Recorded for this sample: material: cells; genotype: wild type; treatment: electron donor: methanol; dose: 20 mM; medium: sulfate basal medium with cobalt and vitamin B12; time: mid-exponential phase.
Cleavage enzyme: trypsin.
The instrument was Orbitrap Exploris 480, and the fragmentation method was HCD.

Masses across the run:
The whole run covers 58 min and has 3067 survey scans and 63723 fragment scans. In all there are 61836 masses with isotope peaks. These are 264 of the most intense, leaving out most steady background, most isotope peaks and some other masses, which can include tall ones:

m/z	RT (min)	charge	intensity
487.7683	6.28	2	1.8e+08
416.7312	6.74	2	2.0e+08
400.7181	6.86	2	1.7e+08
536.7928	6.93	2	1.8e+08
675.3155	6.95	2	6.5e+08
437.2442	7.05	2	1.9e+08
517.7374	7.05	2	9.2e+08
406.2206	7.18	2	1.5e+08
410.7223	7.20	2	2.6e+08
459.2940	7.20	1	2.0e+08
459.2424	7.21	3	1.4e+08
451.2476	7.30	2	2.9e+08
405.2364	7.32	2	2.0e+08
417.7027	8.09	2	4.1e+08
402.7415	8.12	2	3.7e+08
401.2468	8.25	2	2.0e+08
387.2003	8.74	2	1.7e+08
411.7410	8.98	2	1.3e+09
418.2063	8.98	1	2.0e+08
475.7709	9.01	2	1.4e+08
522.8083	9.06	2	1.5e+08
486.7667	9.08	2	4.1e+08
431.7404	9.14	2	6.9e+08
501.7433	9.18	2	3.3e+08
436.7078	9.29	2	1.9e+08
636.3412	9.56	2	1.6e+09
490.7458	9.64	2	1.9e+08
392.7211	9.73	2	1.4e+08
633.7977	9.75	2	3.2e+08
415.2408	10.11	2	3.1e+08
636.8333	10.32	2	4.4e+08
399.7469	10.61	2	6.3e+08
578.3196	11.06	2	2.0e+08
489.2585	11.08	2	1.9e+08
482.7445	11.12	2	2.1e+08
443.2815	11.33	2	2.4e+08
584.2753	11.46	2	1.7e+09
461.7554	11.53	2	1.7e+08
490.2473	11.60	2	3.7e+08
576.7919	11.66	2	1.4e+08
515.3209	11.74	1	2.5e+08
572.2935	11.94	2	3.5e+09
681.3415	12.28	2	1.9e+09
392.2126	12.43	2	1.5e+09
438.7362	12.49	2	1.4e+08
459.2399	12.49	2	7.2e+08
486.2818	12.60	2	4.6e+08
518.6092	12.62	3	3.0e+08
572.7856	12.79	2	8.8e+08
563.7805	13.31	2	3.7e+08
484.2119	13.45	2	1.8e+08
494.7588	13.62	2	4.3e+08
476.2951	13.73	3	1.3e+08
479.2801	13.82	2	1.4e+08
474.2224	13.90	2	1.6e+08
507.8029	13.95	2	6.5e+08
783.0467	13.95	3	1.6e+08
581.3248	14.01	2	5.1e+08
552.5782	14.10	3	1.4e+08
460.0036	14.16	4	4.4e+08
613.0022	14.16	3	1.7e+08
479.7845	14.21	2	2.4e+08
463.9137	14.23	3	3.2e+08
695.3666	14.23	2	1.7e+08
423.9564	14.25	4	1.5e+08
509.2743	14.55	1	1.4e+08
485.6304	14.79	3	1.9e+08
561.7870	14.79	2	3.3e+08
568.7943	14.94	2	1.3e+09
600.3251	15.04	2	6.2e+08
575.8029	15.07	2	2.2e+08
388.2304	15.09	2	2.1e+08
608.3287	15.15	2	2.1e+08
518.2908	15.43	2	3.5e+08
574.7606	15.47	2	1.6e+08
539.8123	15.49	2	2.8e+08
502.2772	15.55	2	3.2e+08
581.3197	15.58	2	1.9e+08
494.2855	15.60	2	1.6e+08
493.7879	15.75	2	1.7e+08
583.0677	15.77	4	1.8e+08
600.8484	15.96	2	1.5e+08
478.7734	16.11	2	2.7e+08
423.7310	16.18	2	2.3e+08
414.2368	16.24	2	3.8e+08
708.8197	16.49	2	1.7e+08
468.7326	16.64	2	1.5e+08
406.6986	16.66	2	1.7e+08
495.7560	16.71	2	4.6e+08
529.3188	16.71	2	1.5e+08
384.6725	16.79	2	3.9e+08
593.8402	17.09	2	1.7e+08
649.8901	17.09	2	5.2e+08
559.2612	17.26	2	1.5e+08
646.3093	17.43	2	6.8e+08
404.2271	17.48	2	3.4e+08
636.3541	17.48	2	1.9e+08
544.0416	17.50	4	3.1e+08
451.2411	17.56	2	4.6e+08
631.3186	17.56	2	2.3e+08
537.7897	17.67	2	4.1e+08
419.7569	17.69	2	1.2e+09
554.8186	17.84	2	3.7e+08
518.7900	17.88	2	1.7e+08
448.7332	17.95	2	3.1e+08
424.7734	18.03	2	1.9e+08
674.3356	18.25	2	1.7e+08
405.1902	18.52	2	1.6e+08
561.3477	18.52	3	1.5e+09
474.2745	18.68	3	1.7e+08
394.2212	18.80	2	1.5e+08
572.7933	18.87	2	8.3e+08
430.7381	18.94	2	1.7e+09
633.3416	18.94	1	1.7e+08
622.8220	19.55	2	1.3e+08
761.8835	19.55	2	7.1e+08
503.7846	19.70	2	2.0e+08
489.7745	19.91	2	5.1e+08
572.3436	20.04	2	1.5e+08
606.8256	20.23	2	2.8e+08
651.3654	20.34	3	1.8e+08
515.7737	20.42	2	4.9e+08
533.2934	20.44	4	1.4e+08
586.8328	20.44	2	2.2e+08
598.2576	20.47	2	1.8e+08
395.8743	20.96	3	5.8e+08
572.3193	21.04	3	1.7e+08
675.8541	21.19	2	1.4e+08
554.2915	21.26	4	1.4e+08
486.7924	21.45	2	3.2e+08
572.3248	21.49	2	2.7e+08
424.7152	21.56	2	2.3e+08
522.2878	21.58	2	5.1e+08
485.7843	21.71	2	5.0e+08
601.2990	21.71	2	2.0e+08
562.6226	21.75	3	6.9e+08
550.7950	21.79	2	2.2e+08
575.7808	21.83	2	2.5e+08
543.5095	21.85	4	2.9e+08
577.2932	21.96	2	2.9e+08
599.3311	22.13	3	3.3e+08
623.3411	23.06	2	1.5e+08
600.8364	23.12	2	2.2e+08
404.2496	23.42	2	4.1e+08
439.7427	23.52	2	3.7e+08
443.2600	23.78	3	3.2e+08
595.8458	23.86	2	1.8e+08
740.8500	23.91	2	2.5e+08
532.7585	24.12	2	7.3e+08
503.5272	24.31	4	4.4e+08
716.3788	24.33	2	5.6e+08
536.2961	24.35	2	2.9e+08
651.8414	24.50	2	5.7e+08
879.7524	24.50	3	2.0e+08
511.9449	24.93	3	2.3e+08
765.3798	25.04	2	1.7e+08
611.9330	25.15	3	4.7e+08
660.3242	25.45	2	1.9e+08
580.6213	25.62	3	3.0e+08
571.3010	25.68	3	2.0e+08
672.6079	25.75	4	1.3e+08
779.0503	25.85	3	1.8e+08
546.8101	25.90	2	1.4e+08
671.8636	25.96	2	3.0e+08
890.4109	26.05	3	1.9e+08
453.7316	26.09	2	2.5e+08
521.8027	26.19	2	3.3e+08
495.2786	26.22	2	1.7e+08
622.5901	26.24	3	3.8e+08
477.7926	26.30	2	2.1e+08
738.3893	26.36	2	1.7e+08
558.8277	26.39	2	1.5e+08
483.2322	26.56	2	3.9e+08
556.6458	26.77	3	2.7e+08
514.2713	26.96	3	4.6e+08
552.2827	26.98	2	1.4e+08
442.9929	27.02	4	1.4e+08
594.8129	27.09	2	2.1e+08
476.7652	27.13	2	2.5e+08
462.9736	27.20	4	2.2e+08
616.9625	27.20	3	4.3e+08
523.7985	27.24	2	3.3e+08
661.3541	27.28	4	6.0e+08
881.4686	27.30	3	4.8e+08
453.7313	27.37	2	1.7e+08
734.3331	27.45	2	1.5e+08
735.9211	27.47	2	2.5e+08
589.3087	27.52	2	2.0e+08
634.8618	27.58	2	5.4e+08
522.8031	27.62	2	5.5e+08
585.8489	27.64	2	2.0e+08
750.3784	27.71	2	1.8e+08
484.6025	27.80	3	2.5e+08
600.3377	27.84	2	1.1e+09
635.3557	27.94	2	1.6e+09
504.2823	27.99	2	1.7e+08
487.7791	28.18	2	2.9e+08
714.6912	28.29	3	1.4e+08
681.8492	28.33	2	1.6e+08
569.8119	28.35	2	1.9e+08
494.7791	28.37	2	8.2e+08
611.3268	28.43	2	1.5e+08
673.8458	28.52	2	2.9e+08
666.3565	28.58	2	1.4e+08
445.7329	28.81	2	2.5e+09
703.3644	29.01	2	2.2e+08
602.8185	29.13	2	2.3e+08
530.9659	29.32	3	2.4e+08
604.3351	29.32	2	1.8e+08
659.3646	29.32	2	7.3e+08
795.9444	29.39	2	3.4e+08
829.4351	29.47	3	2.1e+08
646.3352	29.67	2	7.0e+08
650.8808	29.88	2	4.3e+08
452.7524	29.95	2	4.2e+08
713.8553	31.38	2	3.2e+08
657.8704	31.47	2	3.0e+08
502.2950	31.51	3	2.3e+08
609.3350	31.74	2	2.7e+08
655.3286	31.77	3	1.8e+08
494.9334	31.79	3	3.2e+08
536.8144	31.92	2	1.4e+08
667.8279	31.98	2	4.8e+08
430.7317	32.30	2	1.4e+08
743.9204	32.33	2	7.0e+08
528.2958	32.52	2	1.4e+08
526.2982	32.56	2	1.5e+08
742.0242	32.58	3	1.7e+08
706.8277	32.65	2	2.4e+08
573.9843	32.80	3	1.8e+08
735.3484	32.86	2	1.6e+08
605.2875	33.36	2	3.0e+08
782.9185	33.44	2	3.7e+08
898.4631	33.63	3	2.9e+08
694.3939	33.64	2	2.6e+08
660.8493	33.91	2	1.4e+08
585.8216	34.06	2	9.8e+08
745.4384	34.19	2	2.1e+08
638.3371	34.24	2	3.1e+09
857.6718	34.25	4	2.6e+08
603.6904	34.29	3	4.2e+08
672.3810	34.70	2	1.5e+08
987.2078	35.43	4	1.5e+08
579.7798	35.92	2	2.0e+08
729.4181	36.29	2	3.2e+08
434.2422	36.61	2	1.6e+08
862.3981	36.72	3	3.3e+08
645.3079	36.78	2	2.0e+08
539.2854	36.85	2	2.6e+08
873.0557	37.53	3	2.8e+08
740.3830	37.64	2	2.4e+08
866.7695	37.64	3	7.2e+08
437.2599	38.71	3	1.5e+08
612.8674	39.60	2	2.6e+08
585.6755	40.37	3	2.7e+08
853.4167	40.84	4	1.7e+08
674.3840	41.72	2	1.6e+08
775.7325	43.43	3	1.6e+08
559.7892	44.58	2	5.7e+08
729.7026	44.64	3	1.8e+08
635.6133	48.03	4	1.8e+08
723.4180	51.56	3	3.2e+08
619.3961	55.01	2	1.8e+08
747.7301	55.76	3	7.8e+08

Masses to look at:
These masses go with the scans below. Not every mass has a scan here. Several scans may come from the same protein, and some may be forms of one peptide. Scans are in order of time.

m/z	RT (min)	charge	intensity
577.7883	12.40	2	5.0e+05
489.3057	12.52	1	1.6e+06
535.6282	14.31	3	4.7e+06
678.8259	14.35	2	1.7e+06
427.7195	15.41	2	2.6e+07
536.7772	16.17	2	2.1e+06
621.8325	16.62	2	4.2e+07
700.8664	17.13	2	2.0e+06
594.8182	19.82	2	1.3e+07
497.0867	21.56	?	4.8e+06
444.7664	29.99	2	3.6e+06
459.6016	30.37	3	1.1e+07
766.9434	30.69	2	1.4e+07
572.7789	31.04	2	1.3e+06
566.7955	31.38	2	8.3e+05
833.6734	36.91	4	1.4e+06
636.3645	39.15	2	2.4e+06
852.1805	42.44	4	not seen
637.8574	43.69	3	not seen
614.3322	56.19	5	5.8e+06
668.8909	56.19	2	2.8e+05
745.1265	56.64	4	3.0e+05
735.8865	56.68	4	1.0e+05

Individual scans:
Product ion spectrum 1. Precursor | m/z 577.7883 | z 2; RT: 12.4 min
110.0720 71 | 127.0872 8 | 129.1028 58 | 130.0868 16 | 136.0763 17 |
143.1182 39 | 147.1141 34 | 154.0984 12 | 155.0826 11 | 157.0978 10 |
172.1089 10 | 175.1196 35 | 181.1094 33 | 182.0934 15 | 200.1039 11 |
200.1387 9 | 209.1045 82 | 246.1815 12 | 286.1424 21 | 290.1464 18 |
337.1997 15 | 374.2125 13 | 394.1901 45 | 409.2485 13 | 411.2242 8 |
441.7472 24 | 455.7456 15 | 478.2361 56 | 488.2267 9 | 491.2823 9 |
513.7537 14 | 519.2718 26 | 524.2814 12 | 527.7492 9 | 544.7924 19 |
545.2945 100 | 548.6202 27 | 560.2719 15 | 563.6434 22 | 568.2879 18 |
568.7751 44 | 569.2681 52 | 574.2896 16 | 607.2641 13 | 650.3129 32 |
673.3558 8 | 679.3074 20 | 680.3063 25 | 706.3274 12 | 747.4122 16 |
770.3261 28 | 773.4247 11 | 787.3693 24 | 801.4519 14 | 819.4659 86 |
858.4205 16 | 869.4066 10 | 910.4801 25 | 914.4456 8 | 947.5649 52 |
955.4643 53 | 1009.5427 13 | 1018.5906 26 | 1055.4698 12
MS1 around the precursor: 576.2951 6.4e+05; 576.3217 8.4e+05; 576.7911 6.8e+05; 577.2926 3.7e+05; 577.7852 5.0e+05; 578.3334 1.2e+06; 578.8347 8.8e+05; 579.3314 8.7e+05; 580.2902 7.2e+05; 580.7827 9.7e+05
Top candidate: QAPAHMAAAMR
How sure: 99%
Also possible: none found
Source protein: Phosphohydrolase (C3Y92_04965, A0A4P6HJ66, Solidesulfovibrio carbinolicus)
Peak assignments: {"110.0720": "imm H", "172.1089": "a2", "175.1196": "y1", "182.0934": "b2-18", "200.1039": "b2", "394.1901": "y7^2", "478.2361": "y9^2", "488.2267": "b5-17", "513.7537": "y10^2", "519.2718": "y5", "568.7751": "prec-18^2", "569.2681": "prec-17^2", "650.3129": "y6", "787.3693": "y7", "955.4643": "y9"}
Looks chimeric with: HAKPVVDYVK, charge 2, m/z 578.33; its peaks: y1 147.1141, b2 209.1045, y2 246.1815, b3 337.1997, y3 409.2485, b7 747.4122, y7 819.4659, b8 910.4801, y8 947.5649, y9 1018.5906

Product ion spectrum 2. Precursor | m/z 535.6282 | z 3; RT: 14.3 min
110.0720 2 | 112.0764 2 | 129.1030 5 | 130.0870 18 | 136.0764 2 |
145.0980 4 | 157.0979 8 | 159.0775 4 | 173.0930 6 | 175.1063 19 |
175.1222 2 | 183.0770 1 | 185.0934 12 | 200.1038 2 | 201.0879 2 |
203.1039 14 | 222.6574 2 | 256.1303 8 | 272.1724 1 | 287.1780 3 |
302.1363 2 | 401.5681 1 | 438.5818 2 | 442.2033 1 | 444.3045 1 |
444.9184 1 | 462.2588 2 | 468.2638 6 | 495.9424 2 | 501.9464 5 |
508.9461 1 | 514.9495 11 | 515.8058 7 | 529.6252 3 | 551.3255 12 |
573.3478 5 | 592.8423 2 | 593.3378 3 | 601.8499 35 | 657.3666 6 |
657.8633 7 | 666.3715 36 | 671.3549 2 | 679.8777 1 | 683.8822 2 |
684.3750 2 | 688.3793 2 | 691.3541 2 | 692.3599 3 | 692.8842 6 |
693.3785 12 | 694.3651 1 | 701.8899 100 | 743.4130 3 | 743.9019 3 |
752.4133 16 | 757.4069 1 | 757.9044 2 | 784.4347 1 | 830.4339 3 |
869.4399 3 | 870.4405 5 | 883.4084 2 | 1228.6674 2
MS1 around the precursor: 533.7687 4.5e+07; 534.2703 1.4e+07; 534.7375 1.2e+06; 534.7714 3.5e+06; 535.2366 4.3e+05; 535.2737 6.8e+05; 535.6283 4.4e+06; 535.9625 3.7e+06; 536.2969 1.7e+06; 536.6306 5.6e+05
Top candidate: TTAETATKIDEIRR
How sure: 99%
Also possible: none found
Source protein: Quinolinate synthase (C3Y92_08320, A0A4P6HK20, Solidesulfovibrio carbinolicus)
Peak assignments: {"145.0980": "int TA-28", "173.0930": "int TA", "175.1063": "a2", "175.1222": "y1", "183.0770": "int AE-18", "185.0934": "b2-18", "201.0879": "int AE", "203.1039": "b2", "222.6574": "y3^2", "256.1303": "b3-18", "287.1780": "y4^2", "302.1363": "int TAE", "444.3045": "y3", "468.2638": "y12^3", "501.9464": "y13^3", "515.8058": "y8^2", "529.6252": "prec-18^3", "551.3255": "y9^2", "573.3478": "y4", "592.8423": "y10-18^2", "593.3378": "y10-17^2", "601.8499": "y10^2", "657.3666": "y11-18^2", "657.8633": "y11-17^2", "666.3715": "y11^2", "671.3549": "y5-17", "688.3793": "y5", "692.8842": "y12-18^2", "693.3785": "y12-17^2", "701.8899": "y12^2", "743.4130": "y13-18^2", "743.9019": "y13-17^2", "752.4133": "y13^2", "784.4347": "y6-17"}

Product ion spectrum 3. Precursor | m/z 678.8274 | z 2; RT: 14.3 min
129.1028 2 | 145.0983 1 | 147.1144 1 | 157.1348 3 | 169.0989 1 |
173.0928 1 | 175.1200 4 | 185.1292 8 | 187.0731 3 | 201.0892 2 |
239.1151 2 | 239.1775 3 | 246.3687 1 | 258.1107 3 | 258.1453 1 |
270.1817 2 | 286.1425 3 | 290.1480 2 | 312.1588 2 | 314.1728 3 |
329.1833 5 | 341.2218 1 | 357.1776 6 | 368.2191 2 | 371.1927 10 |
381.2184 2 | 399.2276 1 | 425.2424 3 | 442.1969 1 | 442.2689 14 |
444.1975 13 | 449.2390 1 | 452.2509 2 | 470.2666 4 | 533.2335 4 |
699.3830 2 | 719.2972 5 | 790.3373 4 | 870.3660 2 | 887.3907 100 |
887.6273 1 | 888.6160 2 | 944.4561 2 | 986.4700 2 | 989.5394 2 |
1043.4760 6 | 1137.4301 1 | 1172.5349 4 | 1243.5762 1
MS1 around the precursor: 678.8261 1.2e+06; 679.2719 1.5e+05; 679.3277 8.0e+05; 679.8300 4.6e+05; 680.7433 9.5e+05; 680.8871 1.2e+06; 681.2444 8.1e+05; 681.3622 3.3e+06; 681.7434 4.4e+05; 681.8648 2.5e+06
Top candidate: LAEGVPAGEGGEDR
How sure: 99%
Also possible: none found
Source protein: Phosphohydrolase (C3Y92_04965, A0A4P6HJ66, Solidesulfovibrio carbinolicus)
Peak assignments: {"157.1348": "a2", "169.0989": "int PA", "173.0928": "int AE-28", "175.1200": "y1", "185.1292": "b2", "187.0731": "int EG", "201.0892": "int AE", "258.1107": "int AEG", "286.1425": "int EGV", "290.1480": "y2", "314.1728": "b3", "357.1776": "int AEGV", "371.1927": "b4", "442.2689": "a5", "444.1975": "y9^2", "452.2509": "b5-18", "470.2666": "b5", "533.2335": "y5", "719.2972": "y7", "790.3373": "y8", "870.3660": "y9-17", "887.3907": "y9", "986.4700": "y10", "1043.4760": "y11", "1172.5349": "y12", "1243.5762": "y13"}

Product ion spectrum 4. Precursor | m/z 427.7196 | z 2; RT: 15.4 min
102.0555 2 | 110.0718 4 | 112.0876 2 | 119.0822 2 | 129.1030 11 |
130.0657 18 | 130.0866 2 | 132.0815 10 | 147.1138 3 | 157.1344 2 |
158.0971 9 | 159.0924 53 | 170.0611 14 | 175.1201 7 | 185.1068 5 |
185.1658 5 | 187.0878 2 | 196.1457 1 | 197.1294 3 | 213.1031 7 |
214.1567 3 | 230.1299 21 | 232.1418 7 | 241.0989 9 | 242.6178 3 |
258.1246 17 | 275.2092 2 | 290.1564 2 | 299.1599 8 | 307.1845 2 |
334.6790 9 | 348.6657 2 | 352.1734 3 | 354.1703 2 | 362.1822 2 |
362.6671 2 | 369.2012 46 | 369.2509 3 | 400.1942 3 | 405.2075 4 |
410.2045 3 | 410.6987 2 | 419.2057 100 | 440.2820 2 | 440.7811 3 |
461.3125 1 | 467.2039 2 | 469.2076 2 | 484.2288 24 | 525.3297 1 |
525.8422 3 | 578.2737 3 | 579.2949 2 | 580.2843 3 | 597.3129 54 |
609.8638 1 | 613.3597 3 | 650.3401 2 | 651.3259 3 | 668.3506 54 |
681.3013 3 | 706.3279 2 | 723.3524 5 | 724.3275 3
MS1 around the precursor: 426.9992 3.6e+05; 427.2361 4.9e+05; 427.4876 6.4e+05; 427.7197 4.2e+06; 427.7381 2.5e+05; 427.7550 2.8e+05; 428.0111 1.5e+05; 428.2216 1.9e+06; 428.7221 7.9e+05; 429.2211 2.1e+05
Top candidate: WALDHGR
How sure: 99%
Also possible: none found
Source protein: Quinolinate synthase (C3Y92_08320, A0A4P6HK20, Solidesulfovibrio carbinolicus)
Peak assignments: {"110.0718": "imm H", "112.0876": "imm R-17", "159.0924": "imm W", "175.1201": "y1", "230.1299": "a2", "232.1418": "y2", "242.6178": "y4^2", "258.1246": "b2", "290.1564": "y5-18^2", "299.1599": "y5^2", "334.6790": "y6^2", "352.1734": "y3-17", "369.2012": "y3", "419.2057": "prec-17^2", "467.2039": "y4-17", "484.2288": "y4", "580.2843": "y5-17", "597.3129": "y5", "650.3401": "y6-18", "651.3259": "y6-17", "668.3506": "y6"}

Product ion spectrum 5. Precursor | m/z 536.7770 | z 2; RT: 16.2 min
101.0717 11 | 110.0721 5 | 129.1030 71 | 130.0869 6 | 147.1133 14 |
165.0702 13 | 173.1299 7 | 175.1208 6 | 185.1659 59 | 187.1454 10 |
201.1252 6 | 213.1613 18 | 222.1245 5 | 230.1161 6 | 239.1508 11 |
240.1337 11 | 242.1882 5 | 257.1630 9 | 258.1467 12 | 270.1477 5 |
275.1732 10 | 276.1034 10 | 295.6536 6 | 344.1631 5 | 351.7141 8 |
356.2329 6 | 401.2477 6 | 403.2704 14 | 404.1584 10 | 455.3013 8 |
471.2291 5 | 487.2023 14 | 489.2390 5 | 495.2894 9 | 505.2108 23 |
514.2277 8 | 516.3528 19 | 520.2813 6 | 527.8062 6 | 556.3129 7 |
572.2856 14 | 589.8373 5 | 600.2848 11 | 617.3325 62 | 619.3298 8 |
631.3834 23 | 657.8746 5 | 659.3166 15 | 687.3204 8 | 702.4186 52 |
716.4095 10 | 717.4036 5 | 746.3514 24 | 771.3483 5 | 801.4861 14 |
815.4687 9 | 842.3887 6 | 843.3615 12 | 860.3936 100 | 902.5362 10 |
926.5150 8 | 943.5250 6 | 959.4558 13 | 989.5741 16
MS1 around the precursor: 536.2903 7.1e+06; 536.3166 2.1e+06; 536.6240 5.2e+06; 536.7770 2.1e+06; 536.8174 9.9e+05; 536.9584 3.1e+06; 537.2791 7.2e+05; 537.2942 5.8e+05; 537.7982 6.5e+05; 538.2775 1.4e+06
Top candidate: LVNSSYYAR
How sure: 99%
Also possible: none found
Source protein: Phosphohydrolase (C3Y92_04965, A0A4P6HJ66, Solidesulfovibrio carbinolicus)
Peak assignments: {"175.1208": "y1", "185.1659": "a2", "213.1613": "b2", "471.2291": "y8-18^2", "572.2856": "y4", "659.3166": "y5", "746.3514": "y6", "842.3887": "y7-18", "843.3615": "y7-17", "860.3936": "y7", "959.4558": "y8"}
Looks chimeric with: M[Oxidation]QQTISTVADIKQK, charge 3, m/z 536.29; its peaks: y1 147.1133, y2 275.1732, b2 276.1034, y3 403.2704, b4 505.2108, y4 516.3528, y5 631.3834, y6 702.4186, y7 801.4861, y8 902.5362, y9 989.5741

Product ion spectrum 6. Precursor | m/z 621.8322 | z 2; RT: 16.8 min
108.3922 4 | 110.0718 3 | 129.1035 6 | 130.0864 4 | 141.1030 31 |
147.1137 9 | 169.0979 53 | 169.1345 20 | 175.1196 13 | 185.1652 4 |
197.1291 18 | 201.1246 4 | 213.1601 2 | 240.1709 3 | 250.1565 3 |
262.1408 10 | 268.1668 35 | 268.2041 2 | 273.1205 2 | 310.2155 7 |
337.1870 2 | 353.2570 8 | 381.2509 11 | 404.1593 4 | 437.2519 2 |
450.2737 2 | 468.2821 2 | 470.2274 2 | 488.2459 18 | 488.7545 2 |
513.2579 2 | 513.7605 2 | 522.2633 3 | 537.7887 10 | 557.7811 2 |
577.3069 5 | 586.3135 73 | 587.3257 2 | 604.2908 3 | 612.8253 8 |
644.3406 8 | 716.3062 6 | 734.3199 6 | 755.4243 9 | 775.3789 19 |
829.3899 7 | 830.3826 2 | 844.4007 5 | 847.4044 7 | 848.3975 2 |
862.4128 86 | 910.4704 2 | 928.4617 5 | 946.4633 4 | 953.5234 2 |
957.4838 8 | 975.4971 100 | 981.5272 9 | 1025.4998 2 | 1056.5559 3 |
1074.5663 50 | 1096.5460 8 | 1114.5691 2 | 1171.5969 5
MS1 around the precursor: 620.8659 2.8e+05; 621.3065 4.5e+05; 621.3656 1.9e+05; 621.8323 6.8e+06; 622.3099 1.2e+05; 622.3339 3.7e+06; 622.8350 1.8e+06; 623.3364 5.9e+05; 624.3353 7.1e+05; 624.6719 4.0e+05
Top candidate: APVLSMRPEDK
How sure: 99%
Also possible: none found
Source protein: Universal stress protein (C3Y92_08145, A0A4P6HJC6, Solidesulfovibrio carbinolicus)
Peak assignments: {"129.1035": "y1-18", "130.0864": "y1-17", "141.1030": "a2", "147.1137": "y1", "169.0979": "b2", "169.1345": "int PV-28", "185.1652": "int VL-28", "197.1291": "int PV", "201.1246": "int LS", "213.1601": "int VL", "240.1709": "a3", "250.1565": "b3-18", "262.1408": "y2", "268.1668": "b3", "310.2155": "int PVL", "353.2570": "a4", "381.2509": "b4", "450.2737": "b5-18", "468.2821": "b5", "470.2274": "y4-18", "537.7887": "y9^2", "577.3069": "y10-18^2", "586.3135": "y10^2", "612.8253": "prec-18^2", "644.3406": "y5", "755.4243": "b7", "775.3789": "y6", "844.4007": "y7-18", "862.4128": "y7", "953.5234": "a9", "957.4838": "y8-18", "975.4971": "y8", "981.5272": "b9", "1056.5559": "y9-18", "1074.5663": "y9", "1096.5460": "b10"}

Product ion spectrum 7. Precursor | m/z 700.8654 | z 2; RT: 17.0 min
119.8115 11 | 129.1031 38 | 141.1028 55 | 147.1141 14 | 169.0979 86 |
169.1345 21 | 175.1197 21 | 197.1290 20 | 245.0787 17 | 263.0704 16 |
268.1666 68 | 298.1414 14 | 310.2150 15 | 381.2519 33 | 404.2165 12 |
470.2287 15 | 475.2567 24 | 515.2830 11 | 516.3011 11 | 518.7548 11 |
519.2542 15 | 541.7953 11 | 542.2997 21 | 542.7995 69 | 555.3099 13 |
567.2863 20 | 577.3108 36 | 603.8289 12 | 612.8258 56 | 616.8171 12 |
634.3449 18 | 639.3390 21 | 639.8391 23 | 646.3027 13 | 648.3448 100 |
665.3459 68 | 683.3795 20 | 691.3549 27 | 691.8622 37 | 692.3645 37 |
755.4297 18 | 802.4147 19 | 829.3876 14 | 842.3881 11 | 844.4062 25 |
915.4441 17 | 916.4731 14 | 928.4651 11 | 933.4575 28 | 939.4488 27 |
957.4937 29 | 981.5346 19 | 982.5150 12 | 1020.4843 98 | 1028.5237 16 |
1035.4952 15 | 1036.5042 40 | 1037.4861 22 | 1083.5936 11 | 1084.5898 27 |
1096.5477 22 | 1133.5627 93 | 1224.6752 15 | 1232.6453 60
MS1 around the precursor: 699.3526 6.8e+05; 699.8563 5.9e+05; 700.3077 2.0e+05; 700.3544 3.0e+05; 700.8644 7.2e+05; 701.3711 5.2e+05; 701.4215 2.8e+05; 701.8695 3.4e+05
Compared with scan 6, the neutral mass is about 158.07 Da heavier. The peaks in common include scan 6's b2, b3, b4, b7, b9 and b10. Shifted by that mass: that scan's y5 to 802.4147 (y7 here), y6 to 933.4575 (y8 here), y7 to 1020.4843 (y9 here), y8 to 1133.5627 (y10 here), y9 to 1232.6453 (y11 here).
Top candidate: APVLSMRPEDKAS
How sure: 99%
Also possible: none found
Source protein: Universal stress protein (C3Y92_08145, A0A4P6HJC6, Solidesulfovibrio carbinolicus)
Peak assignments: {"141.1028": "a2", "169.0979": "b2", "169.1345": "int PV-28", "197.1290": "int PV", "245.0787": "int ED", "268.1666": "b3", "310.2150": "int PVL", "381.2519": "b4", "470.2287": "int PEDK", "567.2863": "y10^2", "603.8289": "b11-18^2", "612.8258": "b11^2", "616.8171": "y11^2", "639.3390": "b12-18^2", "639.8391": "b12-17^2", "646.3027": "y6", "648.3448": "b12^2", "665.3459": "y12^2", "691.8622": "prec-18^2", "692.3645": "prec-18^2 M+1", "755.4297": "b7", "802.4147": "y7", "915.4441": "y8-18", "933.4575": "y8", "981.5346": "b9", "1020.4843": "y9", "1096.5477": "b10", "1133.5627": "y10", "1232.6453": "y11"}

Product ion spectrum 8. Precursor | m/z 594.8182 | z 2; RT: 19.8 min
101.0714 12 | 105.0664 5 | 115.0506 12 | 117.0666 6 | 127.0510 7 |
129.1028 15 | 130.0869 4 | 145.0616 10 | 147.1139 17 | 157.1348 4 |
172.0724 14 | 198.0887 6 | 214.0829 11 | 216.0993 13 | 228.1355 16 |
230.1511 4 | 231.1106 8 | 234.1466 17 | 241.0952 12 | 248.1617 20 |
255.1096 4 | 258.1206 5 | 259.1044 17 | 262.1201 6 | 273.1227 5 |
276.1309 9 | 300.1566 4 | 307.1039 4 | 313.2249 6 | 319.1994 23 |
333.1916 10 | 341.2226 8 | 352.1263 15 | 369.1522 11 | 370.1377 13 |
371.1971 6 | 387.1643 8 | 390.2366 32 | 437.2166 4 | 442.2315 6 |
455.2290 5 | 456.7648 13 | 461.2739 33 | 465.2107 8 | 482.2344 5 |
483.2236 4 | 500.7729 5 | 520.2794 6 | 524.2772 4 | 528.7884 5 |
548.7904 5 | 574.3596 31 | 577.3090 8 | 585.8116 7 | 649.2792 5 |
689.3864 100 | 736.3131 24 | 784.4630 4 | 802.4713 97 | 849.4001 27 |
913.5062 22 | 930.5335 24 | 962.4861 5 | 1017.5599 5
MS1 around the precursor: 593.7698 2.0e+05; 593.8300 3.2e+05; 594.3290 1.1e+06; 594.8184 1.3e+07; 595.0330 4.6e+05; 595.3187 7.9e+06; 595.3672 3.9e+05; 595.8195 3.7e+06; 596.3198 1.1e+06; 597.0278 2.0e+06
Top candidate: GGGSQLDLAAATK
How sure: 99%
Also possible: none found
Source protein: Quinolinate synthase (C3Y92_08320, A0A4P6HK20, Solidesulfovibrio carbinolicus)
Peak assignments: {"101.0714": "imm Q", "115.0506": "b2", "117.0666": "int GS-28", "127.0510": "int GS-18", "129.1028": "y1-18", "130.0869": "y1-17", "145.0616": "int GS", "147.1139": "y1", "172.0724": "b3", "198.0887": "int SQ-18", "216.0993": "int SQ", "230.1511": "y2-18", "231.1106": "a4", "241.0952": "b4-18", "248.1617": "y2", "255.1096": "int GSQ-18", "259.1044": "b4", "273.1227": "int GSQ", "300.1566": "int DLA", "319.1994": "y3", "369.1522": "b5-18", "370.1377": "b5-17", "371.1971": "int DLAA", "387.1643": "b5", "390.2366": "y4", "456.7648": "y9-18^2", "461.2739": "y5", "482.2344": "b6-18", "483.2236": "b6-17", "500.7729": "y10-17^2", "528.7884": "y11-18^2", "574.3596": "y6", "585.8116": "prec-18^2", "689.3864": "y7", "784.4630": "y8-18", "802.4713": "y8", "913.5062": "y9-17", "930.5335": "y9", "1017.5599": "y10"}
Looks chimeric with: GGLILSSEDNGK, charge 2, m/z 595.31; its peaks: b3 228.1355, b4 341.2226, y6 649.2792, y7 736.3131, y8 849.4001, y9 962.4861

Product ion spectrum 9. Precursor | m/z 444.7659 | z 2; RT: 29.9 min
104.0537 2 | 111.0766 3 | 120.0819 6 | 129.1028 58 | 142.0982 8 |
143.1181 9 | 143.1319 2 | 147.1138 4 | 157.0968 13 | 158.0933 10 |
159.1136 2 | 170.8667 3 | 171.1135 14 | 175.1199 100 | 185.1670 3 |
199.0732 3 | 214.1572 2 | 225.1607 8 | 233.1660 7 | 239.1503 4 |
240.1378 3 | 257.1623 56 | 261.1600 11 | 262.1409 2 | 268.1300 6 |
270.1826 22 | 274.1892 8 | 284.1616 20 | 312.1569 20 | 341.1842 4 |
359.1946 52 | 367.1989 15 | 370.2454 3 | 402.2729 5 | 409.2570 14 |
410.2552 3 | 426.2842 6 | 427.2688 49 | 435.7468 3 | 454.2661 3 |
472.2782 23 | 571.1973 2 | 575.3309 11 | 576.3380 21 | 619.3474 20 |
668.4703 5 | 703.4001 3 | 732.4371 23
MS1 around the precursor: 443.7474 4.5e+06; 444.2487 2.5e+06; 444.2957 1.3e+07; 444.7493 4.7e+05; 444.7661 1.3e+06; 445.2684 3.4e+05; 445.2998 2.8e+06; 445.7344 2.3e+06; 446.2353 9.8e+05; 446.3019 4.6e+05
Top candidate: GVLFLPDK
How sure: 99%
Also possible: none found
Source protein: Quinolinate synthase (C3Y92_08320, A0A4P6HK20, Solidesulfovibrio carbinolicus)
Peak assignments: {"120.0819": "imm F", "129.1028": "a2", "147.1138": "y1", "157.0968": "b2", "262.1409": "y2", "270.1826": "b3", "341.1842": "y3-18", "359.1946": "y3", "454.2661": "y4-18", "472.2782": "y4", "619.3474": "y5", "732.4371": "y6"}

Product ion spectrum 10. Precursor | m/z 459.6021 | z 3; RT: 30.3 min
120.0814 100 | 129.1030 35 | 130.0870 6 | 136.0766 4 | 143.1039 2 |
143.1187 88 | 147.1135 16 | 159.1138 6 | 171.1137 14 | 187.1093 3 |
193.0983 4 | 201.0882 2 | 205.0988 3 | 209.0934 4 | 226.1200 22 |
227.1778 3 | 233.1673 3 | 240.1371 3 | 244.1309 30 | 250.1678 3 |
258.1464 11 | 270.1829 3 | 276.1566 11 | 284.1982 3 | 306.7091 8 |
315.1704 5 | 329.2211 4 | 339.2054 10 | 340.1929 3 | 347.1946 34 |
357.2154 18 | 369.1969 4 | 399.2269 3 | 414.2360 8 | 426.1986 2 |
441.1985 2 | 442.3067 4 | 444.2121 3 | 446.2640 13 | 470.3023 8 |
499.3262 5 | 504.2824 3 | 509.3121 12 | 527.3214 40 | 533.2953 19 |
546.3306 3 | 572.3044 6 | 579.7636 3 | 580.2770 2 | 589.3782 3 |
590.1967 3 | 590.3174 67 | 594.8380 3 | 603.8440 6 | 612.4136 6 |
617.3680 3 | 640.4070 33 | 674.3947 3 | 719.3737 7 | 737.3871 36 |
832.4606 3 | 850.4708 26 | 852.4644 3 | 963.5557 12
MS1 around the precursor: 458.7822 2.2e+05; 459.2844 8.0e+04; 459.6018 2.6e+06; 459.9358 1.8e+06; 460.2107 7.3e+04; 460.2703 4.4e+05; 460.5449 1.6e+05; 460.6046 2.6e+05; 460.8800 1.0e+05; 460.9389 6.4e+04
Top candidate: GIDKILFGSVAEK
How sure: 99%
Also possible: none found
Source protein: Universal stress protein (C3Y92_08145, A0A4P6HJC6, Solidesulfovibrio carbinolicus)
Peak assignments: {"120.0814": "imm F", "129.1030": "y1-18", "130.0870": "y1-17", "143.1187": "a2", "147.1135": "y1", "159.1138": "int SV-28", "171.1137": "b2", "187.1093": "int SV", "201.0882": "int AE", "205.0988": "int FG", "227.1778": "int IL", "244.1309": "int DK", "258.1464": "a3", "276.1566": "y2", "315.1704": "int GSVA", "347.1946": "y3", "357.2154": "int IDK", "369.1969": "y7^2", "414.2360": "b4", "446.2640": "y4", "470.3023": "int IDKI", "499.3262": "a5", "509.3121": "b5-18", "527.3214": "b5", "533.2953": "y5", "546.3306": "y10^2", "572.3044": "y6-18", "590.3174": "y6", "594.8380": "y11-18^2", "603.8440": "y11^2", "612.4136": "a6", "640.4070": "b6", "719.3737": "y7-18", "737.3871": "y7", "832.4606": "y8-18", "850.4708": "y8", "963.5557": "y9"}

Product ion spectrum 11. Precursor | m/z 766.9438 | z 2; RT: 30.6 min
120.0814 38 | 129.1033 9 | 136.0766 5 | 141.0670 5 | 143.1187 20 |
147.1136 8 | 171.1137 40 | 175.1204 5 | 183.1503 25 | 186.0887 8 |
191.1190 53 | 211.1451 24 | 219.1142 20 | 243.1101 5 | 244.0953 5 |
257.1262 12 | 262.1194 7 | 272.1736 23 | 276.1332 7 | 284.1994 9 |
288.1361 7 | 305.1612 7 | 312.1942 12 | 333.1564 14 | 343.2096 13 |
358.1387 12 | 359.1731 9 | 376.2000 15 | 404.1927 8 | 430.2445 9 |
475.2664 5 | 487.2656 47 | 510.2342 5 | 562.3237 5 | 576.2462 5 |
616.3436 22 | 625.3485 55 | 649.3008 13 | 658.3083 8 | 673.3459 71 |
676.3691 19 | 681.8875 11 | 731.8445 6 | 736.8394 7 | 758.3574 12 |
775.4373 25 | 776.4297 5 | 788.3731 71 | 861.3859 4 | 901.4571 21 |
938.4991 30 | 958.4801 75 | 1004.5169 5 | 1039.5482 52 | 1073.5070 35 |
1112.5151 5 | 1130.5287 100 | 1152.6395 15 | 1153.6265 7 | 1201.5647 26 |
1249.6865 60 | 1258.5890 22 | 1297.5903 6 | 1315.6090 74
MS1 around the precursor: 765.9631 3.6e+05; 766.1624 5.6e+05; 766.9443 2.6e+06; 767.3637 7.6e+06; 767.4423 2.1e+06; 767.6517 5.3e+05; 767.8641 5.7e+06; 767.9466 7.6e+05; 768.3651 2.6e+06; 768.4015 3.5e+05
Top candidate: AVLPLTYVNSSAAVK
How sure: 99%
Also possible: none found
Source protein: Quinolinate synthase (C3Y92_08320, A0A4P6HK20, Solidesulfovibrio carbinolicus)
Peak assignments: {"129.1033": "y1-18", "136.0766": "imm Y", "143.1187": "a2", "147.1136": "y1", "171.1137": "b2", "284.1994": "b3", "312.1942": "int PLT", "562.3237": "y6", "616.3436": "y12-18^2", "625.3485": "y12^2", "676.3691": "y7", "681.8875": "y13^2", "775.4373": "y8", "938.4991": "y9", "1039.5482": "y10", "1152.6395": "y11", "1249.6865": "y12"}
Looks chimeric with: AFGGAGDGLDWGSAPR, charge 2, m/z 767.36; its peaks: y1 175.1204, b2 219.1142, y2 272.1736, b4 333.1564, y3 343.2096, b5 404.1927, y4 430.2445, y5 487.2656, b7 576.2462, y6 673.3459, y7 788.3731, y8 901.4571, y9 958.4801, y10 1073.5070, y11 1130.5287, y12 1201.5647, y13 1258.5890, y14 1315.6090

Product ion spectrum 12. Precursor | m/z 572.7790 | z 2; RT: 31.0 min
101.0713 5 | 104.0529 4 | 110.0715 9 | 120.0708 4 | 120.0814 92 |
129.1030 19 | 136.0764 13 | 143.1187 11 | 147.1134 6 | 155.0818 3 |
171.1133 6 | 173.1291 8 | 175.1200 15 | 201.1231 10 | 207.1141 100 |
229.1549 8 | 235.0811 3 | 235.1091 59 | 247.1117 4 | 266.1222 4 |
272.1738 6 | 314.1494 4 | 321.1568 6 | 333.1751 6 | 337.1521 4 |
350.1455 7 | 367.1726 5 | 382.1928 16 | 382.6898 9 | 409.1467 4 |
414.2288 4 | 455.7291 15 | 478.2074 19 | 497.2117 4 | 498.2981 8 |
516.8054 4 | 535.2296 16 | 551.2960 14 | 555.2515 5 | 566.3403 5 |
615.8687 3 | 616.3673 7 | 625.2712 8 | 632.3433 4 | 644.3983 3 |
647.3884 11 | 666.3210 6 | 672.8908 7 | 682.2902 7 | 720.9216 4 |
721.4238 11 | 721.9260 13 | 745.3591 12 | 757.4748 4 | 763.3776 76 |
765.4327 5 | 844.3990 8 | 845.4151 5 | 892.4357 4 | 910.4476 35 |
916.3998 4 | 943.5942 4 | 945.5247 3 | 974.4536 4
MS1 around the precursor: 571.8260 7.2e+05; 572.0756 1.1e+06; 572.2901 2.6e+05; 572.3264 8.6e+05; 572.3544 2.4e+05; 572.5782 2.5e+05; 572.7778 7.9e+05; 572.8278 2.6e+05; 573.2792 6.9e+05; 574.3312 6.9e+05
Top candidate: SFFPDHQGPL
How sure: 99%
Also possible: none found
Source protein: Phosphohydrolase (C3Y92_04965, A0A4P6HJ66, Solidesulfovibrio carbinolicus)
Peak assignments: {"101.0713": "imm Q", "110.0715": "imm H", "120.0814": "imm F", "155.0818": "int GP", "207.1141": "a2", "229.1549": "y2", "235.1091": "b2", "350.1455": "int PDH", "382.1928": "y7^2", "455.7291": "y8^2", "478.2074": "int PDHQ", "535.2296": "int PDHQG", "551.2960": "y5", "666.3210": "y6", "763.3776": "y7", "892.4357": "y8-18", "910.4476": "y8", "916.3998": "b8"}

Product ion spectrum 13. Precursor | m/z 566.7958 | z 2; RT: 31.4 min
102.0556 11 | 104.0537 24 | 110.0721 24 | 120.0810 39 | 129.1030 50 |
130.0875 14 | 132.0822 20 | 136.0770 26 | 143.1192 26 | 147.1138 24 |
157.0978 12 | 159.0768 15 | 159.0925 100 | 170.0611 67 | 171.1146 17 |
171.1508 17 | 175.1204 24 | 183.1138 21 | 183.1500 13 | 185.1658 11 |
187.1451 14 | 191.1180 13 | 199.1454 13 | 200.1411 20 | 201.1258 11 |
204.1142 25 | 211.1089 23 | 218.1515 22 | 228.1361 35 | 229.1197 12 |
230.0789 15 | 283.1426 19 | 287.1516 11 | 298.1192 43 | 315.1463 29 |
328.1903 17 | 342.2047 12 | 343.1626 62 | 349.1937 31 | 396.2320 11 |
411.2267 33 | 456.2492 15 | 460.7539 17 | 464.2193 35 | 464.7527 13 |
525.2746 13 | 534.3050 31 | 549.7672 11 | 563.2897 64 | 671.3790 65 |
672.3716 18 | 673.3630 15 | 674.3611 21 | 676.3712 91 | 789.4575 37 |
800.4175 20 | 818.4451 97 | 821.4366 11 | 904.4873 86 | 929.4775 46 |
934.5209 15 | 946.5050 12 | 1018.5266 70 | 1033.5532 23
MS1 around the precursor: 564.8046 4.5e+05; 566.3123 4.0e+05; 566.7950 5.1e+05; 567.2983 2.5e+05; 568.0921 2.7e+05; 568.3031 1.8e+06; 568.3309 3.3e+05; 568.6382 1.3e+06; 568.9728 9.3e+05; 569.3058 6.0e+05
Top candidate: WQFPANLEK
How sure: 85%
Also possible: none found
Source protein: Phosphohydrolase (C3Y92_04965, A0A4P6HJ66, Solidesulfovibrio carbinolicus)
Peak assignments: {"102.0556": "imm E", "120.0810": "imm F", "129.1030": "y1-18", "130.0875": "y1-17", "147.1138": "y1", "159.0925": "imm W", "283.1426": "int PAN", "287.1516": "a2", "298.1192": "b2-17", "315.1463": "b2", "464.7527": "y8-18^2", "671.3790": "y6", "818.4451": "y7", "929.4775": "y8-17", "946.5050": "y8"}
Looks chimeric with: INDLLVDMAK, charge 2, m/z 566.31; its peaks: y2 218.1515, b2 228.1361, b3 343.1626, y3 349.1937, b4 456.2492, y4 464.2193, y5 563.2897, y6 676.3712, y7 789.4575, y8 904.4873, y9 1018.5266

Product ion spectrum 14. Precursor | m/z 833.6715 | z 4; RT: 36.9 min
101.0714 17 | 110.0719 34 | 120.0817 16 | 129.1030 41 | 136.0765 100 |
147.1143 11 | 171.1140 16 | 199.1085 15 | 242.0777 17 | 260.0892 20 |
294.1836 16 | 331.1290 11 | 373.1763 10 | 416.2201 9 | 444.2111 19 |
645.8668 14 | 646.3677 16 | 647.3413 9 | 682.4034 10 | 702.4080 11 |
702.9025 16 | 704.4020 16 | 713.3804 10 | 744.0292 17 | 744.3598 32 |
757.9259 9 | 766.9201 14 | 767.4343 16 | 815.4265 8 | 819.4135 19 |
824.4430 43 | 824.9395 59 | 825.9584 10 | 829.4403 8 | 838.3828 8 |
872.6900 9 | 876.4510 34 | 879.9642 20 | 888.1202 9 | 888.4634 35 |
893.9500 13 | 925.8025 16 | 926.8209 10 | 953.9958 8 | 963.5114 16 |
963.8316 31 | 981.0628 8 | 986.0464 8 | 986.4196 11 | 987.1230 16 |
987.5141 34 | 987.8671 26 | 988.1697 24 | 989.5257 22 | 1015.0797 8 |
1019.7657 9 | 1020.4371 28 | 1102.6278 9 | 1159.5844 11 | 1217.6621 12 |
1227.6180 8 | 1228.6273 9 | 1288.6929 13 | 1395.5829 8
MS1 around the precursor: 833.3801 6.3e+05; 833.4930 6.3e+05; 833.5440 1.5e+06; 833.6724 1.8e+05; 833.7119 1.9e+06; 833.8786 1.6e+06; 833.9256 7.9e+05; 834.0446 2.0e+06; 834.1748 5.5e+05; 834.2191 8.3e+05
Top candidate: GSDLAILAHHYQTDDVVAHADILGDSLELSR
How sure: 90%
Also possible: none found
Source protein: Quinolinate synthase (C3Y92_08320, A0A4P6HK20, Solidesulfovibrio carbinolicus)
Peak assignments: {"101.0714": "imm Q", "110.0719": "imm H", "136.0765": "imm Y", "242.0777": "b3-18", "260.0892": "b3", "373.1763": "b4", "416.2201": "a5", "444.2111": "b5", "704.4020": "y6", "713.3804": "y13^2", "744.0292": "b21^3", "744.3598": "b21^3 M+1", "819.4135": "y7", "876.4510": "y8", "888.1202": "y24^3", "925.8025": "y25^3", "953.9958": "y18-18^2", "963.5114": "y26^3", "989.5257": "y9", "1102.6278": "y10", "1217.6621": "y11", "1227.6180": "y22^2", "1228.6273": "b23^2", "1288.6929": "y12"}

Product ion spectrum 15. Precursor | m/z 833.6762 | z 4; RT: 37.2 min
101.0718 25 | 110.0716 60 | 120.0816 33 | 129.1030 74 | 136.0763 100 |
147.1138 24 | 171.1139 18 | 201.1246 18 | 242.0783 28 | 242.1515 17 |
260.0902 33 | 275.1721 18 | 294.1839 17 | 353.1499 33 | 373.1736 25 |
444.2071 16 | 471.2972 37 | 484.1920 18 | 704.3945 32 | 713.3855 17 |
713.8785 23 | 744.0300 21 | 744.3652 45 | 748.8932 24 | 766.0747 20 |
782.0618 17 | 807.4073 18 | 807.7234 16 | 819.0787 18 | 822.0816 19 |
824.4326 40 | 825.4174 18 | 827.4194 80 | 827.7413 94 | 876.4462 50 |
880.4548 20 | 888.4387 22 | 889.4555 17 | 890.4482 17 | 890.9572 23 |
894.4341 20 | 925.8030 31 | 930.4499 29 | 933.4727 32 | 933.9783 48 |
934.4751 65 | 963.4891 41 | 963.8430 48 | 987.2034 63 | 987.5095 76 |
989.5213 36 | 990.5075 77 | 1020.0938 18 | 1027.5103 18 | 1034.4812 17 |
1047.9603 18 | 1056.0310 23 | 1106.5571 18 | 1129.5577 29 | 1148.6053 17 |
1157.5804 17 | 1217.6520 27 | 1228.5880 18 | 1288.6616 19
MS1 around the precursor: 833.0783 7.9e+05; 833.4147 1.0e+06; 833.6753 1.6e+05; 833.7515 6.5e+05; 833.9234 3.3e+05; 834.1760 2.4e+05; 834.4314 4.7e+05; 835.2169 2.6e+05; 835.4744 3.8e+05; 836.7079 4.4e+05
Same precursor as scan 14 and at about the same time. Recurring here: scan 14's b4, b5, b21^3, y6, y8, y9, y11 and y25^3.
Top candidate: GSDLAILAHHYQTDDVVAHADILGDSLELSR
How sure: 90%
Also possible: none found
Source protein: Quinolinate synthase (C3Y92_08320, A0A4P6HK20, Solidesulfovibrio carbinolicus)
Peak assignments: {"101.0718": "imm Q", "110.0716": "imm H", "136.0763": "imm Y", "242.0783": "b3-18", "260.0902": "b3", "373.1736": "b4", "444.2071": "b5", "704.3945": "y6", "744.0300": "b21^3", "744.3652": "b21^3 M+1", "748.8932": "y14^2", "876.4462": "y8", "925.8030": "y25^3", "963.4891": "y26^3", "989.5213": "y9", "1217.6520": "y11", "1288.6616": "y12"}

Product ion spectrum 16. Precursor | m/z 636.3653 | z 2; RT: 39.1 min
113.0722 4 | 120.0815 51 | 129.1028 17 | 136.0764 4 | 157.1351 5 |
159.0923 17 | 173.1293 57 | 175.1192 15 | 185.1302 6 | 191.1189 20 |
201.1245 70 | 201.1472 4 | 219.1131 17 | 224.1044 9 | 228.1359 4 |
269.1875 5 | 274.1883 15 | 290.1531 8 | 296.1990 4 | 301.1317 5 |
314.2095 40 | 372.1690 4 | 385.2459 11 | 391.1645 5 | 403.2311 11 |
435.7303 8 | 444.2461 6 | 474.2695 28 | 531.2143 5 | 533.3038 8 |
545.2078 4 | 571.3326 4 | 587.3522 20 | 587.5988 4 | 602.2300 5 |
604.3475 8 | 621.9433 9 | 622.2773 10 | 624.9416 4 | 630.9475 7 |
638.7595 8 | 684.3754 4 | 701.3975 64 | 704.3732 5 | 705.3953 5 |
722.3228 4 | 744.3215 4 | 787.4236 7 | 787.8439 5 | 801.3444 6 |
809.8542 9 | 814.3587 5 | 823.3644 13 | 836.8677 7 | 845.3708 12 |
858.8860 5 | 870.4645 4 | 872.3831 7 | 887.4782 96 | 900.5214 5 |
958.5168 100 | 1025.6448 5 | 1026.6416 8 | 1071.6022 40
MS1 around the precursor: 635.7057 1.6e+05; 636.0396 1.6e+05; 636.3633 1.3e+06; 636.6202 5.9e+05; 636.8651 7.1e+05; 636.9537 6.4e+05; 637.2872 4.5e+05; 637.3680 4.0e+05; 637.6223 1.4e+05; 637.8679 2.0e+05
Top candidate: SLLAWNLAEVR
How sure: 99%
Also possible: none found
Source protein: Phosphohydrolase (C3Y92_04965, A0A4P6HJ66, Solidesulfovibrio carbinolicus)
Peak assignments: {"157.1351": "int LA-28", "159.0923": "imm W", "173.1293": "a2", "175.1192": "y1", "185.1302": "int LA", "201.1245": "b2", "228.1359": "int NL", "274.1883": "y2", "296.1990": "b3-18", "301.1317": "int WN", "314.2095": "b3", "372.1690": "int AWN", "385.2459": "b4", "403.2311": "y3", "435.7303": "y7-17^2", "444.2461": "y7^2", "474.2695": "y4", "571.3326": "b5", "587.3522": "y5", "684.3754": "y6-17", "701.3975": "y6", "887.4782": "y7", "958.5168": "y8", "1071.6022": "y9"}

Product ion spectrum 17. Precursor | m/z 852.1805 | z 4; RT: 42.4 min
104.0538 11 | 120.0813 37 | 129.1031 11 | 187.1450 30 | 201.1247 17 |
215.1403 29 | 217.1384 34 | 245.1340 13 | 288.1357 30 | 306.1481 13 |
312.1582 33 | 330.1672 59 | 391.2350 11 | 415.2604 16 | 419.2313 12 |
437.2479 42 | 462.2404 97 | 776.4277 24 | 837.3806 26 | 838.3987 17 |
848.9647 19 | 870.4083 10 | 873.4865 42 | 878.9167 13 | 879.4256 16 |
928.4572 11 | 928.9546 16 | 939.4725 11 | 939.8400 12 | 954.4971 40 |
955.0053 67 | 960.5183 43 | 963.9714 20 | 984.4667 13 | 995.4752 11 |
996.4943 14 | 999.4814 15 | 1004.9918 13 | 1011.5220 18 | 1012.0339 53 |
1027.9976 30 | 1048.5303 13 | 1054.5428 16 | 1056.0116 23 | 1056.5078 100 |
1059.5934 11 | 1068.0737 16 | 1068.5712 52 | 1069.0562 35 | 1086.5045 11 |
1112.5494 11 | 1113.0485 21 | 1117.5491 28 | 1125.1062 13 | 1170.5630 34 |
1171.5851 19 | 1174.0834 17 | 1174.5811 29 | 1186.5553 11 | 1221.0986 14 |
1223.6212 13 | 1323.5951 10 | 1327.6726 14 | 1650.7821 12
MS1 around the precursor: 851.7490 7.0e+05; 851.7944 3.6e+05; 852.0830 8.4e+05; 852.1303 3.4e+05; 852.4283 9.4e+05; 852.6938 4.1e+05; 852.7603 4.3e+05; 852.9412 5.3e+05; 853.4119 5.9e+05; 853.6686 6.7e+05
Top candidate: MIESEPGHLAMDALLRDEPQLVSPPEVYLR
How sure: 90%
Also possible: none found
Source protein: Phosphohydrolase (C3Y92_04965, A0A4P6HJ66, Solidesulfovibrio carbinolicus)
Peak assignments: {"104.0538": "imm M", "217.1384": "a2", "245.1340": "b2", "312.1582": "int IES-18", "330.1672": "int IES", "437.2479": "y7^2", "776.4277": "y6", "873.4865": "y7", "960.5183": "y8", "1004.9918": "b18^2", "1011.5220": "y27^3", "1054.5428": "y28^3", "1059.5934": "y9", "1117.5491": "b20^2", "1174.0834": "b21^2", "1174.5811": "b21^2 M+1", "1223.6212": "b22^2"}

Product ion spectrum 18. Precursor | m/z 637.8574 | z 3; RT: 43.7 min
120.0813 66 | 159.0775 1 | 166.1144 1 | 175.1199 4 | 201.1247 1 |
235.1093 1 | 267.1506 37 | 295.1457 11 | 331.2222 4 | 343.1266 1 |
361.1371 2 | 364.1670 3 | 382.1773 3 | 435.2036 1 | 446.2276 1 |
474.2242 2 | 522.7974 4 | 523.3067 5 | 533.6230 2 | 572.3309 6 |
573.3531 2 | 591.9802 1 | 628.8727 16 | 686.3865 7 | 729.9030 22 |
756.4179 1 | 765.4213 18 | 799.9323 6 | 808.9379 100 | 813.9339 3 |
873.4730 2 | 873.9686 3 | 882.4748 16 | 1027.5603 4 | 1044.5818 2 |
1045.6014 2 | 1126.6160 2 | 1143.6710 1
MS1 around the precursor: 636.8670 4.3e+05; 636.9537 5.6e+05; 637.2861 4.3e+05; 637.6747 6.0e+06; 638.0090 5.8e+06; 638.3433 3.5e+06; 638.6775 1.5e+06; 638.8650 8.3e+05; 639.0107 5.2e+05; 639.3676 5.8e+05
Top candidate: not identified

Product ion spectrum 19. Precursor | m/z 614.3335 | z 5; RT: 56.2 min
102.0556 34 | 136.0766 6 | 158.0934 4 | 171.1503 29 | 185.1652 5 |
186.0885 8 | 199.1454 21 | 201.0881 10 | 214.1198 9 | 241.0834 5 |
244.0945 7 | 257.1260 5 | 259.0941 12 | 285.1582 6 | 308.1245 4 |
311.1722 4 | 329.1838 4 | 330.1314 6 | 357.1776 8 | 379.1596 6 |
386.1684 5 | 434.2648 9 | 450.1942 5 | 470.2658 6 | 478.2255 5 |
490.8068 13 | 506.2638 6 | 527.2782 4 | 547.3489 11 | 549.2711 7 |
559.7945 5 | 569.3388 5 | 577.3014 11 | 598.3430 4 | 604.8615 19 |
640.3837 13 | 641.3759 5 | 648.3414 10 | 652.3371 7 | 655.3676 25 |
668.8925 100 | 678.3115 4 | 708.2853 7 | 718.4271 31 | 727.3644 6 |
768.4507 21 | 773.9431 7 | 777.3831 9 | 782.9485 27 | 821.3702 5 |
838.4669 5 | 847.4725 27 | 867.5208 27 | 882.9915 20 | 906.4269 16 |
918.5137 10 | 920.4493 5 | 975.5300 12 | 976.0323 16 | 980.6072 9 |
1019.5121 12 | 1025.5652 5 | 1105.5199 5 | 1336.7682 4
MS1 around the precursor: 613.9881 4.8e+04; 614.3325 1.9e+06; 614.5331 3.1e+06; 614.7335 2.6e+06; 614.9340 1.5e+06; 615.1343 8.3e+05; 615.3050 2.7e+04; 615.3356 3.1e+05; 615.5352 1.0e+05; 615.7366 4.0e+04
Top candidate: VVSGYAAEEIVNAAEEVGADLIVLGTHGRK
How sure: 99%
Also possible: none found
Source protein: Universal stress protein (C3Y92_08145, A0A4P6HJC6, Solidesulfovibrio carbinolicus)
Peak assignments: {"102.0556": "imm E", "136.0766": "imm Y", "158.0934": "int NA-28", "171.1503": "a2", "186.0885": "int NA", "199.1454": "b2", "201.0881": "int AE", "214.1198": "int VN", "241.0834": "int EE-18", "244.0945": "int GAD", "257.1260": "int NAA", "259.0941": "int EE", "285.1582": "int VNA", "308.1245": "int SGY", "330.1314": "int AEE", "357.1776": "int EVGA", "386.1684": "int NAAE", "434.2648": "y8^2", "490.8068": "y9^2", "506.2638": "b5", "547.3489": "y10^2", "577.3014": "b6", "598.3430": "y5", "604.8615": "y11^2", "640.3837": "y12^2", "648.3414": "b7", "655.3676": "y6", "668.8925": "y13^2", "718.4271": "y14^2", "768.4507": "y7", "773.9431": "y15-18^2", "777.3831": "b8", "782.9485": "y15^2", "838.4669": "y16-18^2", "847.4725": "y16^2", "867.5208": "y8", "882.9915": "y17^2", "906.4269": "b9", "918.5137": "y18^2", "975.5300": "y19^2", "976.0323": "y19^2 M+1", "980.6072": "y9", "1019.5121": "b10", "1336.7682": "y13"}

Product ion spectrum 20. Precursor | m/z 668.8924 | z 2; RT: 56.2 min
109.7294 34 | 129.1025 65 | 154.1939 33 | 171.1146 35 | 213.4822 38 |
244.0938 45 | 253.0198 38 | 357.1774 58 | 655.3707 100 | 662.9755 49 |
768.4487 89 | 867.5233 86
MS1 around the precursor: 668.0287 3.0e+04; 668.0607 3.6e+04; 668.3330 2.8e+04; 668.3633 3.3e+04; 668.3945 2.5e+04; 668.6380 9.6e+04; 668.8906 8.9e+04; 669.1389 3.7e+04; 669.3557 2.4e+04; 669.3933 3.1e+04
Compared with scan 19, this peptide measures about 1730.86 Da lighter. The two peak together, so the shorter may have broken off the longer in the ion source. The peaks in common include scan 19's y6, y7 and y8.
Top candidate: GADLIVLGTHGRK
How sure: 90%
Also possible: none found
Source protein: Universal stress protein (C3Y92_08145, A0A4P6HJC6, Solidesulfovibrio carbinolicus)
Peak assignments: {"129.1025": "y1-18", "171.1146": "int LG", "244.0938": "b3", "357.1774": "b4", "655.3707": "y6", "768.4487": "y7", "867.5233": "y8"}

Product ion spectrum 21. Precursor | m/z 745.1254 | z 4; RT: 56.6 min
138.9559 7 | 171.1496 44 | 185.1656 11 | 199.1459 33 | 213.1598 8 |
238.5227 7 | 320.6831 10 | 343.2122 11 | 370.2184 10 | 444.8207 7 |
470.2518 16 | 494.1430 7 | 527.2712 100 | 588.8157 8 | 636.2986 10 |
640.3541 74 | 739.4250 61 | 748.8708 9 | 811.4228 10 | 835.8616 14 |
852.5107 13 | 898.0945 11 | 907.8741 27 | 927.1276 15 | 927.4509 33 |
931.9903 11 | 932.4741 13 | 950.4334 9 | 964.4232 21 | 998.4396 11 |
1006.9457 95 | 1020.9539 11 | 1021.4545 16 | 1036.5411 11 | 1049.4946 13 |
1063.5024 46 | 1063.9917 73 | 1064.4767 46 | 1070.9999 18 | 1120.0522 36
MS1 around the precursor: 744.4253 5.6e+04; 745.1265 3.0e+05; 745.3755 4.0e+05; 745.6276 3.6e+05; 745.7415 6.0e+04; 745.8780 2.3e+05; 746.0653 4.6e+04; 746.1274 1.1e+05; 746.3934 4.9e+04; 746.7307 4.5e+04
Top candidate: VVSGYAAEEIVNAAEEVGADLIVLGTHGR with a potassium ion in place of a proton (+37.956 Da) (unlocalised)
How sure: 40%
Also possible: none found
Source protein: Universal stress protein (C3Y92_08145, A0A4P6HJC6, Solidesulfovibrio carbinolicus), if the peptide is right
Peak assignments: {"171.1496": "a2", "185.1656": "int IV-28", "199.1459": "b2", "213.1598": "int IV", "320.6831": "y6^2", "370.2184": "y7^2", "470.2518": "y4", "527.2712": "y5", "640.3541": "y6", "739.4250": "y7", "852.5107": "y8", "927.1276": "y27^3", "1036.5411": "y20^2"}

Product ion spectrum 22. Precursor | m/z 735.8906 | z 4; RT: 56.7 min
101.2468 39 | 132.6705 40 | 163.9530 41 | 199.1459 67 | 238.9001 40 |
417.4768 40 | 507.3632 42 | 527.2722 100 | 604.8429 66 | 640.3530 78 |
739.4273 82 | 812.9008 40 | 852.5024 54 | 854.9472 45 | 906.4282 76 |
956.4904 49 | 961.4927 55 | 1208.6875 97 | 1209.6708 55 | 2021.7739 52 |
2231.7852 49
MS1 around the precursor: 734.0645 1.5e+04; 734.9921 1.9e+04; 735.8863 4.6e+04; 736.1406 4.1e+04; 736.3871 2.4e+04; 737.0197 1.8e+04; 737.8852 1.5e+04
Top candidate: VVSGYAAEEIVNAAEEVGADLIVLGTHGR via the M+1 peak
How sure: 90%
Also possible: none found
Source protein: Universal stress protein (C3Y92_08145, A0A4P6HJC6, Solidesulfovibrio carbinolicus)
Peak assignments: {"199.1459": "b2", "527.2722": "y5", "604.8429": "y12^2", "640.3530": "y6", "739.4273": "y7", "852.5024": "y8", "906.4282": "b9", "1208.6875": "y12"}

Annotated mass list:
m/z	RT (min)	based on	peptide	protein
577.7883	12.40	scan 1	QAPAHMAAAMR	Phosphohydrolase (A0A4P6HJ66)
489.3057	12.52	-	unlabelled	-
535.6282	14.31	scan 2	TTAETATKIDEIRR	Quinolinate synthase (A0A4P6HK20)
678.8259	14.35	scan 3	LAEGVPAGEGGEDR	Phosphohydrolase (A0A4P6HJ66)
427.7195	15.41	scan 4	WALDHGR	Quinolinate synthase (A0A4P6HK20)
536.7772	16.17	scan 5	LVNSSYYAR	Phosphohydrolase (A0A4P6HJ66)
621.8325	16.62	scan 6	APVLSMRPEDK	Universal stress protein (A0A4P6HJC6)
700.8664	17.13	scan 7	APVLSMRPEDKAS	Universal stress protein (A0A4P6HJC6)
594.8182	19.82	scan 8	GGGSQLDLAAATK	Quinolinate synthase (A0A4P6HK20)
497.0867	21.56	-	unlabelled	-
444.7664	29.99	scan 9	GVLFLPDK	Quinolinate synthase (A0A4P6HK20)
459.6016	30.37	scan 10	GIDKILFGSVAEK	Universal stress protein (A0A4P6HJC6)
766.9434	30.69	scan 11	AVLPLTYVNSSAAVK	Quinolinate synthase (A0A4P6HK20)
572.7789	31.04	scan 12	SFFPDHQGPL	Phosphohydrolase (A0A4P6HJ66)
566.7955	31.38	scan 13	WQFPANLEK	Phosphohydrolase (A0A4P6HJ66)
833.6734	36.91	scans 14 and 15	GSDLAILAHHYQTDDVVAHADILGDSLELSR	Quinolinate synthase (A0A4P6HK20)
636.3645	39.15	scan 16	SLLAWNLAEVR	Phosphohydrolase (A0A4P6HJ66)
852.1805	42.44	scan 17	MIESEPGHLAMDALLRDEPQLVSPPEVYLR	Phosphohydrolase (A0A4P6HJ66)
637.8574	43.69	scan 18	unlabelled	-
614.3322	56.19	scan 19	VVSGYAAEEIVNAAEEVGADLIVLGTHGRK	Universal stress protein (A0A4P6HJC6)
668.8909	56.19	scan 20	GADLIVLGTHGRK	Universal stress protein (A0A4P6HJC6)
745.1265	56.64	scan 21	VVSGYAAEEIVNAAEEVGADLIVLGTHGR with a potassium ion in place of a proton (+37.956 Da); the site is not settled (only a guess)	Universal stress protein (A0A4P6HJC6), if the peptide is right
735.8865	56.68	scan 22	VVSGYAAEEIVNAAEEVGADLIVLGTHGR via the M+1 peak	Universal stress protein (A0A4P6HJC6)

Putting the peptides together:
- Scans 1, 3, 5, 12, 13, 16 and 17: 7 peptides of Phosphohydrolase (C3Y92_04965, A0A4P6HJ66, Solidesulfovibrio carbinolicus). These scans cover residues 41-51, 115-128, 132-161, 193-201, 298-308, 340-348 and 423-432 of its 432 residues.
- Scans 2, 4, 8, 9, 11, 14 and 15: 6 peptides of Quinolinate synthase (C3Y92_08320, A0A4P6HK20, Solidesulfovibrio carbinolicus). These scans cover residues 2-15, 18-48, 113-127, 149-163 and 187-199 of its 344 residues.
- Scans 6, 7, 10, 19, 20 and 22: 6 peptides of Universal stress protein (C3Y92_08145, A0A4P6HJC6, Solidesulfovibrio carbinolicus). These scans cover residues 89-131 and 138-150 of its 150 residues. Scan 21 may belong here too.